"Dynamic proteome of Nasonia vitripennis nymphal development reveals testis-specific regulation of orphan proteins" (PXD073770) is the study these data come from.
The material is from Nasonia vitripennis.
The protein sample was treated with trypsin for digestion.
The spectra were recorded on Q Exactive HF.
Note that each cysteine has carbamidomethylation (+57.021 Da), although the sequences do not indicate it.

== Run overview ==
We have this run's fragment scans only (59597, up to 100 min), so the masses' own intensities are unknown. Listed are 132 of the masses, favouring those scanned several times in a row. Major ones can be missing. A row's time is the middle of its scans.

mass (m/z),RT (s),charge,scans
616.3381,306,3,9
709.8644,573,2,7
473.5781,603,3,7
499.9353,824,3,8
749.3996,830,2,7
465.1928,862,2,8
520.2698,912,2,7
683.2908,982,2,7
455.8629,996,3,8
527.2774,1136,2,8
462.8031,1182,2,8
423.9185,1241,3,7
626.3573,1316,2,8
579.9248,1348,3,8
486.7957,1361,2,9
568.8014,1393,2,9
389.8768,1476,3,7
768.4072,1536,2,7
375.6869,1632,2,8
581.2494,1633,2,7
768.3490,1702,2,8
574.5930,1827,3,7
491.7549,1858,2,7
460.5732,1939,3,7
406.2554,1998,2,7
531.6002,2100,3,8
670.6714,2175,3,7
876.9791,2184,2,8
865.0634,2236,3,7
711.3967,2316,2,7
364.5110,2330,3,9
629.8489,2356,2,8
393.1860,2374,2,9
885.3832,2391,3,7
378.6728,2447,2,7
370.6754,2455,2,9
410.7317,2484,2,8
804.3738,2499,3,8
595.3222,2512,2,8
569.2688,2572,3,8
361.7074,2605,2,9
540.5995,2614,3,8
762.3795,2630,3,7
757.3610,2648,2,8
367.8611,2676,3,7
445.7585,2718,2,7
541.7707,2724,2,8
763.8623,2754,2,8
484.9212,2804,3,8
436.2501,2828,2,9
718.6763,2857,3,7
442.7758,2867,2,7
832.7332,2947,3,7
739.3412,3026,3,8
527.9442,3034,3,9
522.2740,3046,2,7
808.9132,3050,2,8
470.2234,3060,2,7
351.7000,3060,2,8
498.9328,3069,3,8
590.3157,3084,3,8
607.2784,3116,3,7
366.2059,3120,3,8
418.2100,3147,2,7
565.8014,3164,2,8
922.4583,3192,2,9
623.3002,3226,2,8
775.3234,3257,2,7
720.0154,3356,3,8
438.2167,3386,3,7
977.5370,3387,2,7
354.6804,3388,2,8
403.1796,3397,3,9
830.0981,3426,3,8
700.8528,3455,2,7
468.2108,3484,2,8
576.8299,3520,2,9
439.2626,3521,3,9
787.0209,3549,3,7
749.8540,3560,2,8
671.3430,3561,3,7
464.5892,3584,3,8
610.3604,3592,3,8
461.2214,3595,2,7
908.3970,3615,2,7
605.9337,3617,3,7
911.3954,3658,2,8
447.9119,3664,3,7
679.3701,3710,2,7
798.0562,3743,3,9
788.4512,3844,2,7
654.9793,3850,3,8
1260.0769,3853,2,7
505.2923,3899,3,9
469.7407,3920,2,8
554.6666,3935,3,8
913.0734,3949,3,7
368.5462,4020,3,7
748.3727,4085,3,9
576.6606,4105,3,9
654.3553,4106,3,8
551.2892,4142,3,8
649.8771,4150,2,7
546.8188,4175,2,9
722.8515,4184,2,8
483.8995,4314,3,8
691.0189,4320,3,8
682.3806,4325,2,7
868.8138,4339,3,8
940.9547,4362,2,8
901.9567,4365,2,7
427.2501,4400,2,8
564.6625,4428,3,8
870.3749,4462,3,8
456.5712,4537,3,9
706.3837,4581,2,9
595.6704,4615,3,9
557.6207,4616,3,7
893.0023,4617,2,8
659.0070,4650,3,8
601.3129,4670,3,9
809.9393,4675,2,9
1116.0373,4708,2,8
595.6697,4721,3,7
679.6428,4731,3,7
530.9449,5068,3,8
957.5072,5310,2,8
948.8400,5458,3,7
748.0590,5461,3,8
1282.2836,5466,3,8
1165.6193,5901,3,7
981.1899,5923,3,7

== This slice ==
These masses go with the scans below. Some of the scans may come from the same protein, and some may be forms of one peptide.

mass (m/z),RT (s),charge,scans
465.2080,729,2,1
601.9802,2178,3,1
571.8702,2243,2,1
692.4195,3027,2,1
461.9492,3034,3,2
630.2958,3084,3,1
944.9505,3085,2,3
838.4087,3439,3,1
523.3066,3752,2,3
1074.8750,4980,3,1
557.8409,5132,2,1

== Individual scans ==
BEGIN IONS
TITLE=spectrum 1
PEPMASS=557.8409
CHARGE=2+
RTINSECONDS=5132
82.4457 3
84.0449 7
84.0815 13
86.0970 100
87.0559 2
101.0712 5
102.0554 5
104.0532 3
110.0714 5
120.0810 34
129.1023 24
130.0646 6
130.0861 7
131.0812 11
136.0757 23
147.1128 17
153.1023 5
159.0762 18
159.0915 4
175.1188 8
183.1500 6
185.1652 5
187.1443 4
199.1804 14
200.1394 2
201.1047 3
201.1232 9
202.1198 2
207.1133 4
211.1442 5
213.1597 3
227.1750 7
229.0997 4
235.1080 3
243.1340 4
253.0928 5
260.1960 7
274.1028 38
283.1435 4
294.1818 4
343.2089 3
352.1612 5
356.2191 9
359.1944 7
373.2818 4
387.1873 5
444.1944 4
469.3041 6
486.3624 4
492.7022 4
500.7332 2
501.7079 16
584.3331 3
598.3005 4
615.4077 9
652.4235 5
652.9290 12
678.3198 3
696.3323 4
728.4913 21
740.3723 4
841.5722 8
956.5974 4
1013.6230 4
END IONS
Ion assignments: 86.0970: Imm-L/I | 274.1028: b3 | 129.1023: y1-H2O | 728.4913: y6 | 159.0762: b2 | 147.1128: y1 | 199.1804: int II-CO | 84.0815: Imm-K-NH3 | 131.0812: a2 | 615.4077: y5 | 356.2191: int IIE | 841.5722: y7 | 260.1960: y2 | 130.0861: y1-NH3 | 359.1944: a4 | 227.1750: int II | 84.0449: Imm-E-H2O | 469.3041: int IIEL | 387.1873: b4 | 102.0554: Imm-E | 373.2818: y3 | 956.5974: y8 | 243.1340: int IE | 486.3624: y4 | 1013.6230: y9
Candidates:
1) TGDIIELLLK - secure
Protein: valine--tRNA ligase (A0A7M7QNL2)

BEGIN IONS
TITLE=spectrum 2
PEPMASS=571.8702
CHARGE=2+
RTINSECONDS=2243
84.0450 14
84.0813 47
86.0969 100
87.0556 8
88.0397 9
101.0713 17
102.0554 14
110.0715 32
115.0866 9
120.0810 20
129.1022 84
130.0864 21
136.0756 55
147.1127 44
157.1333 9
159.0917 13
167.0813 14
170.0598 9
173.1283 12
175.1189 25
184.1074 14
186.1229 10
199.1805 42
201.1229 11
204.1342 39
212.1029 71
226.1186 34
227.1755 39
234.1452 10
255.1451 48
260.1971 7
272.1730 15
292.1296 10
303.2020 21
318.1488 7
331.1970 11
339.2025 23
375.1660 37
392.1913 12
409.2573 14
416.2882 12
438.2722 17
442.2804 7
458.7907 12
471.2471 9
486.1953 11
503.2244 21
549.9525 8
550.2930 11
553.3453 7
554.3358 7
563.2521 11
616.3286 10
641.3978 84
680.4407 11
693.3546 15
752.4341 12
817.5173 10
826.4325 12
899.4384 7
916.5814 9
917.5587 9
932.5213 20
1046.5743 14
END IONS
Ion assignments: 86.0969: Imm-L/I | 129.1022: y1-H2O | 84.0813: Imm-K-NH3 | 147.1127: y1 | 199.1805: a2 | 227.1755: b2 | 110.0715: Imm-H | 130.0864: y1-NH3 | 409.2573: y7^2 | 458.7907: y8^2 | 680.4407: y6 | 817.5173: y7 | 916.5814: y8 | 260.1971: y2 | 442.2804: b8^2
Candidates:
1) IIVHLVHALK - probable
Protein: acetyl-CoA C-acetyltransferase (100117970, A0A7M7Q6S2)

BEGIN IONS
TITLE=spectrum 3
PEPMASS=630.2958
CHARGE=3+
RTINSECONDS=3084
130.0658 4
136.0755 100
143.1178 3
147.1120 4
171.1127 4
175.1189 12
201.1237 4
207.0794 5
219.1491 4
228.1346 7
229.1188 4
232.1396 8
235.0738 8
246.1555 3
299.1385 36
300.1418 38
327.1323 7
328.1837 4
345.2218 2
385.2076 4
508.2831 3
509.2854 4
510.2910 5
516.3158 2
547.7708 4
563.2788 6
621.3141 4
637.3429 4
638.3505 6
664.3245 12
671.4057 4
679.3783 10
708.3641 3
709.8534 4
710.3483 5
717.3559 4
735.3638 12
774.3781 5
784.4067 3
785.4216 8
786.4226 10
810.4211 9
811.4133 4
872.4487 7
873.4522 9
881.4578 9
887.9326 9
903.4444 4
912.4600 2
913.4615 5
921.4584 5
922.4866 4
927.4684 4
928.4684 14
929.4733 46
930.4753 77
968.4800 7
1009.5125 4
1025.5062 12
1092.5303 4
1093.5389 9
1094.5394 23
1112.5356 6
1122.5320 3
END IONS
Ion assignments: 136.0755: Imm-Y | 664.3245: y7 | 735.3638: y8 | 563.2788: y6 | 921.4584: y10 | 147.1120: y1 | 229.1188: b2 | 717.3559: y8-H2O | 201.1237: a2 | 328.1837: b3 | 903.4444: y10-H2O
Candidates:
1) IDVYYNEASVATSTNGGK - favoured
Protein: Tubulin beta chain (100119733, A0A7M7GDN9), if the peptide is right

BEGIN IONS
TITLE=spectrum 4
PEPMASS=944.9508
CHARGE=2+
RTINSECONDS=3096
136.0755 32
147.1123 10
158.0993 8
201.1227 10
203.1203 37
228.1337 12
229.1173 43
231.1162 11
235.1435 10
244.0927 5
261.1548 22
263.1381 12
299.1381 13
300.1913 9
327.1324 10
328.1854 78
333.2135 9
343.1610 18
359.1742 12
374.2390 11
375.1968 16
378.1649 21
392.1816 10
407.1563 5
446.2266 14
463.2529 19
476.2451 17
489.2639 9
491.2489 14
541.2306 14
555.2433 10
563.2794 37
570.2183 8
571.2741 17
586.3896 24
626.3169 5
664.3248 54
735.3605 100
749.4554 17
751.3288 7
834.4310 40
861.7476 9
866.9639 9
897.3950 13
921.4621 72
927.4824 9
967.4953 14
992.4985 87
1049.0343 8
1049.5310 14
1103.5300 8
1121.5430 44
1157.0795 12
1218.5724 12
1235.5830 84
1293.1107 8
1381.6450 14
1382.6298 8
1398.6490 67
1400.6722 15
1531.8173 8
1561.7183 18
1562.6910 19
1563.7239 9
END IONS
Ion assignments: 735.3605: y8 | 992.4985: y11 | 1235.5830: y13 | 328.1854: b3 | 921.4621: y10 | 1398.6490: y14 | 664.3248: y7 | 1121.5430: y12 | 229.1173: b2 | 834.4310: y9 | 563.2794: y6 | 136.0755: Imm-Y | 261.1548: y3 | 378.1649: int DVY | 463.2529: a4 | 1561.7183: y15 | 476.2451: y5 | 375.1968: y4 | 541.2306: int DVYY | 491.2489: b4 | 299.1381: int YY-CO | 897.3950: b7 | 263.1381: int VY | 201.1227: a2 | 235.1435: int VY-CO | 327.1324: int YY | 147.1123: y1 | 300.1913: a3 | 570.2183: int YYNE | 1103.5300: y12-H2O | 751.3288: b6-NH3 | 407.1563: int YNE | 244.0927: int NE
Candidates:
1) IDVYYNEASVATSTNGGK - secure
Protein: Tubulin beta chain (100119733, A0A7M7GDN9)

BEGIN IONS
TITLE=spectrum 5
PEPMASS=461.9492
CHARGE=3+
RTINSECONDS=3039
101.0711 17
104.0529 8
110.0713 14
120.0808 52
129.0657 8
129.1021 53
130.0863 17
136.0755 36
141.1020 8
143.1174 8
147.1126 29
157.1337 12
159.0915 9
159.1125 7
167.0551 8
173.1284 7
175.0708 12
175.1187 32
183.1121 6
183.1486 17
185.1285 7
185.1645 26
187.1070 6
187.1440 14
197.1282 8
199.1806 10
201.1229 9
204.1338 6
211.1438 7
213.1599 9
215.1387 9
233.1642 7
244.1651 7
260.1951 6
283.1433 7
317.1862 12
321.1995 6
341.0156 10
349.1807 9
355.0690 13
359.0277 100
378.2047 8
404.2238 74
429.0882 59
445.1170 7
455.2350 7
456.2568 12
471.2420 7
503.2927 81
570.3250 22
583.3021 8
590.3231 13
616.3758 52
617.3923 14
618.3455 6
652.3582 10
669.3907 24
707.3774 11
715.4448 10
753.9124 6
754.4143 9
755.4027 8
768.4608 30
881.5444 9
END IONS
Ion assignments: 503.2927: y5 | 404.2238: y4 | 616.3758: y6 | 175.1187: y1 | 768.4608: b7 | 669.3907: b6 | 570.3250: b5 | 715.4448: y7 | 881.5444: b8 | 211.1438: b2-NH3
Candidates:
1) VKLNDVVIVSAAR - secure
Protein: acetyl-CoA C-acetyltransferase (100117970, A0A7M7Q6S2)

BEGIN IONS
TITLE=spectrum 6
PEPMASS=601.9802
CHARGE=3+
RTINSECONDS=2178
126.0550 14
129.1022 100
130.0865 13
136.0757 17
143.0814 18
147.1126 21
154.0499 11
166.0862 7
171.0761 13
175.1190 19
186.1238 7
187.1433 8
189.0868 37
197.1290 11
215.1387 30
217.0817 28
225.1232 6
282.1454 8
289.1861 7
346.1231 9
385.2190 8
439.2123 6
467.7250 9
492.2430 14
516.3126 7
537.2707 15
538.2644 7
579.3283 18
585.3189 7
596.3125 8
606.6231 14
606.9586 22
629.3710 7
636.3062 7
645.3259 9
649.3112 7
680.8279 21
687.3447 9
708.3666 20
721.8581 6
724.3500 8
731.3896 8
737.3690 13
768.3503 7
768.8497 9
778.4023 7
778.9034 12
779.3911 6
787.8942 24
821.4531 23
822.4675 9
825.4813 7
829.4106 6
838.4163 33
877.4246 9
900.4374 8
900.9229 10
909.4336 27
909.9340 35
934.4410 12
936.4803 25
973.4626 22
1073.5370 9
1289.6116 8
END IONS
Ion assignments: 838.4163: y14^2 | 936.4803: y7 | 787.8942: y13^2 | 821.4531: y6 | 680.8279: y11^2 | 708.3666: y5 | 175.1190: y1 | 579.3283: y4 | 136.0757: Imm-Y | 537.2707: y8^2 | 492.2430: b9^2 | 737.3690: y12^2 | 1073.5370: y8 | 1289.6116: y10 | 731.3896: b7 | 636.3062: y10-H2O^2 | 829.4106: y14-H2O^2
Candidates:
1) KTTIATDHDLEYIQR - secure
Protein: Choline/carnitine acyltransferase domain-containing protein (A0A7M7LSA6)

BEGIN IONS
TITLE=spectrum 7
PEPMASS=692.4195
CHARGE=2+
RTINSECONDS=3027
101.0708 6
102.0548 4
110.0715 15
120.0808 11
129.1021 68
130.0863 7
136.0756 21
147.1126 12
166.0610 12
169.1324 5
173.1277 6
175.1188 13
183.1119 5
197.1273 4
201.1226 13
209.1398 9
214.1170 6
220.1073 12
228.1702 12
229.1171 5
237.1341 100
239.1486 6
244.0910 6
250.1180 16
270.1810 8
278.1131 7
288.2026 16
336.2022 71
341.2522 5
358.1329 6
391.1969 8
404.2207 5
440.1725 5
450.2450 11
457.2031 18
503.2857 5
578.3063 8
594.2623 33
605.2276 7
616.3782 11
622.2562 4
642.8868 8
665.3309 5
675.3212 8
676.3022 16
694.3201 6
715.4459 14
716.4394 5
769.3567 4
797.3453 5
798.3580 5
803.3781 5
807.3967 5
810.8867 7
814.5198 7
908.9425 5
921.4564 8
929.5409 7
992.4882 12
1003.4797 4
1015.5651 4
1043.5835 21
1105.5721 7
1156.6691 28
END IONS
The same neutral mass as scan 5, at another charge and at about the same time. The peaks in common include that scan's y1, y4, y6 and y7.
Ion assignments: 1156.6691: y11 | 1043.5835: y10 | 715.4459: y7 | 175.1188: y1 | 228.1702: b2 | 616.3782: y6 | 642.8868: y12^2 | 814.5198: y8 | 929.5409: y9 | 404.2207: y4 | 341.2522: b3
Candidates:
1) VKLNDVVIVSAAR - secure
Protein: acetyl-CoA C-acetyltransferase (100117970, A0A7M7Q6S2)
Likely co-fragmented peptide: NYLANLNNYQR [z=2] - 278.1131: b2 | 391.1969: b3 | 921.4564: y7 | 992.4882: y8 | 1105.5721: y9

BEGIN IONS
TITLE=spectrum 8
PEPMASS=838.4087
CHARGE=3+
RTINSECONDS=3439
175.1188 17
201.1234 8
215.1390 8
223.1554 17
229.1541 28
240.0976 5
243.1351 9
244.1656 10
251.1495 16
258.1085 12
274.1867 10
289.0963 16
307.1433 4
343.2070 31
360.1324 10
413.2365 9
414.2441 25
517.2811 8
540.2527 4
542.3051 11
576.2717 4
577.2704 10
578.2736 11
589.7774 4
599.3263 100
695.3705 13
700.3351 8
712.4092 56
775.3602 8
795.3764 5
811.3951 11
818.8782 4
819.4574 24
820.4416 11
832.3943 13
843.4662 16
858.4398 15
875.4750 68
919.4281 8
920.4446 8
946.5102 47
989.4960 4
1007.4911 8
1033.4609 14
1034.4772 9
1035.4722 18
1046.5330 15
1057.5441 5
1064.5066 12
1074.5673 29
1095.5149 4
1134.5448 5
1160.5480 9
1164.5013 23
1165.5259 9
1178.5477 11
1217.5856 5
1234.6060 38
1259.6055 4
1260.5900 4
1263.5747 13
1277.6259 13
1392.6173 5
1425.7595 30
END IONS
Ion assignments: 599.3263: y6 | 875.4750: y8 | 712.4092: y7 | 946.5102: y9 | 1234.6060: y11 | 343.2070: y3 | 1074.5673: y10 | 414.2441: y4 | 175.1188: y1 | 289.0963: int CQ | 858.4398: b7-H2O | 1277.6259: b11 | 695.3705: b6-H2O | 258.1085: b2 | 1064.5066: b9 | 542.3051: y5 | 1178.5477: b10 | 360.1324: int CQA | 243.1351: b4^2 | 1160.5480: b10-H2O | 1007.4911: b8 | 1057.5441: y10-NH3 | 1217.5856: y11-NH3 | 240.0976: b2-H2O | 1260.5900: b11-NH3 | 589.7774: b10^2 | 1259.6055: b11-H2O | 818.8782: b14^2
Candidates:
1) EQVKEVYMGNVCQAYLGQAPAR with an M+2 precursor - secure
Protein: acetyl-CoA C-acetyltransferase (100117970, A0A7M7Q6S2)

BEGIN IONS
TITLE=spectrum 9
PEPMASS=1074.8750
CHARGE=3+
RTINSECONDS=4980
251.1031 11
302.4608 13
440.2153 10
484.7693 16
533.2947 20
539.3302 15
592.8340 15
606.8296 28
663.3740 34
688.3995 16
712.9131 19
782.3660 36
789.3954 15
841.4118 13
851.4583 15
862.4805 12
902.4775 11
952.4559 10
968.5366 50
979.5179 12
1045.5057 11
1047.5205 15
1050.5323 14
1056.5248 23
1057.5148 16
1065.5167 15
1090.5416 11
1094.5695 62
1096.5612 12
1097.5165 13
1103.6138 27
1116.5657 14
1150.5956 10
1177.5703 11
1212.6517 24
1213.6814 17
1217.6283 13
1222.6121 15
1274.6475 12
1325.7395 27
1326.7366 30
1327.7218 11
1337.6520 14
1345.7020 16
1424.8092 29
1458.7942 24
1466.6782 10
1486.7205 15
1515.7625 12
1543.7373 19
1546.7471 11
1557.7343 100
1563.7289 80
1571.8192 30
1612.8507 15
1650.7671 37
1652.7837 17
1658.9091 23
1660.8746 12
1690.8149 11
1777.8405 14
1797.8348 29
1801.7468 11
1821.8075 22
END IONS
Ion assignments: 1563.7289: y13 | 968.5366: b8 | 1650.7671: y14 | 782.3660: y13^2 | 663.3740: b11^2 | 1326.7366: b11 M+1 | 1424.8092: b12 | 1797.8348: y15 | 606.8296: b10^2 | 1325.7395: b11 | 1212.6517: b10 | 1658.9091: b14 | 533.2947: b9^2 | 712.9131: b12^2 | 484.7693: b8^2 | 688.3995: y6 | 851.4583: y7 | 1222.6121: y10 | 1337.6520: y11 | 979.5179: y8 | 1090.5416: y9-H2O | 1177.5703: b20-NH3^2 | 1466.6782: y12
Candidates:
1) RPLPINYNPFLVFSPEDNEQYNSQLVK with an M+1 precursor - secure
Protein: Choline/carnitine acyltransferase domain-containing protein (A0A7M7LSA6)

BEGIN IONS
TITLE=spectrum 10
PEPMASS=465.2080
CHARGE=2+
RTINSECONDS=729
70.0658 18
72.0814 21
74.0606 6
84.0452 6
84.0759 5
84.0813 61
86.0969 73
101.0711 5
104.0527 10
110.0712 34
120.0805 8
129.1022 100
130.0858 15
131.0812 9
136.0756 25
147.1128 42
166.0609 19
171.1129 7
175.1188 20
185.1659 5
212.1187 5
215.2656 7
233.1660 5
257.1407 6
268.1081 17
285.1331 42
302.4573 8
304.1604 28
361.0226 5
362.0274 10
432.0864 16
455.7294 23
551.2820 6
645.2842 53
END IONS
Ion assignments: 645.2842: y5 | 285.1331: b2 | 110.0712: Imm-H | 304.1604: y2 | 175.1188: y1 | 70.0658: Imm-P | 120.0805: Imm-F | 84.0452: Imm-E-H2O | 257.1407: a2
Candidates:
1) FHPEDER - probable
Protein: Choline/carnitine acyltransferase domain-containing protein (A0A7M7LSA6)

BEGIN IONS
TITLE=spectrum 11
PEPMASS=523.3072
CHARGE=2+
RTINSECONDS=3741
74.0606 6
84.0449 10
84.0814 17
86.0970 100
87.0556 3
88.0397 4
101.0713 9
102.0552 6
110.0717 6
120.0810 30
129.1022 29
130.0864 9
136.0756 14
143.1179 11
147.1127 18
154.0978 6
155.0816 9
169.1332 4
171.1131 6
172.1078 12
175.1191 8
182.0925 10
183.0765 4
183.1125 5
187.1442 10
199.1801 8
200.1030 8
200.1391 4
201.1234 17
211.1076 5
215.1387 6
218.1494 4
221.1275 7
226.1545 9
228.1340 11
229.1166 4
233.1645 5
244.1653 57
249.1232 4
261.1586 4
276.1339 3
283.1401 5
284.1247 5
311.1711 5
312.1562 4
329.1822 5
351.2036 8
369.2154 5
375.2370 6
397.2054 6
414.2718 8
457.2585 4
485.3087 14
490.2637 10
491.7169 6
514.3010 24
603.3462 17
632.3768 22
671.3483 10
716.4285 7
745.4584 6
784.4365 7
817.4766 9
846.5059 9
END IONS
Ion assignments: 86.0970: Imm-L/I | 244.1653: y2 | 120.0810: Imm-F | 129.1022: y1-H2O | 514.3010: precursor-H2O^2 | 632.3768: y6 | 147.1127: y1 | 84.0814: Imm-K-NH3 | 485.3087: y5 | 172.1078: a2 | 143.1179: int GL-CO | 187.1442: int TL-CO | 84.0449: Imm-Q-NH3 | 182.0925: b2-H2O | 671.3483: b7-H2O | 846.5059: y8 | 226.1545: y2-H2O | 130.0864: y1-NH3 | 101.0713: a1 | 414.2718: y4 | 200.1030: b2 | 784.4365: b8-H2O | 171.1131: int GL | 74.0606: Imm-T | 215.1387: int TL | 397.2054: b4-NH3 | 745.4584: y7 | 233.1645: int LF-CO | 283.1401: b3-H2O | 284.1247: b3-NH3 | 183.0765: b2-NH3 | 261.1586: int LF | 276.1339: int FAG
Candidates:
1) QATLFAGLPK - secure
Protein: acetyl-CoA C-acetyltransferase (100117970, A0A7M7Q6S2)

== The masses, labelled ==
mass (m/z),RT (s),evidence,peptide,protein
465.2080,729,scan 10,FHPEDER,Choline/carnitine acyltransferase domain-containing protein (A0A7M7LSA6)
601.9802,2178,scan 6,KTTIATDHDLEYIQR,Choline/carnitine acyltransferase domain-containing protein (A0A7M7LSA6)
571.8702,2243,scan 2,IIVHLVHALK,acetyl-CoA C-acetyltransferase (A0A7M7Q6S2)
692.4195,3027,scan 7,VKLNDVVIVSAAR,acetyl-CoA C-acetyltransferase (A0A7M7Q6S2)
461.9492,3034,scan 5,VKLNDVVIVSAAR,acetyl-CoA C-acetyltransferase (A0A7M7Q6S2)
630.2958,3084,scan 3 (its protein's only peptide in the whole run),IDVYYNEASVATSTNGGK (uncertain),"Tubulin beta chain (A0A7M7GDN9), if the peptide is right (rests on one peptide)"
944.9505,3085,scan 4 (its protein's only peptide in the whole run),IDVYYNEASVATSTNGGK,Tubulin beta chain (A0A7M7GDN9) (rests on one peptide)
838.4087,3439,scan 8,EQVKEVYMGNVCQAYLGQAPAR with an M+2 precursor,acetyl-CoA C-acetyltransferase (A0A7M7Q6S2)
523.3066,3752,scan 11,QATLFAGLPK,acetyl-CoA C-acetyltransferase (A0A7M7Q6S2)
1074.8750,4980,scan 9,RPLPINYNPFLVFSPEDNEQYNSQLVK with an M+1 precursor,Choline/carnitine acyltransferase domain-containing protein (A0A7M7LSA6)
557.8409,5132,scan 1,TGDIIELLLK,valine--tRNA ligase (A0A7M7QNL2)

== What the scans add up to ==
- Scans 2, 5, 7, 8 and 11: 4 peptides of acetyl-CoA C-acetyltransferase (100117970, A0A7M7Q6S2). These scans cover residues 19-31, 66-97 and 377-386 of its 497 residues.
- Scans 6, 9 and 10: 3 peptides of Choline/carnitine acyltransferase domain-containing protein (A0A7M7LSA6). These scans cover residues 29-43, 131-157 and 404-410 of its 661 residues.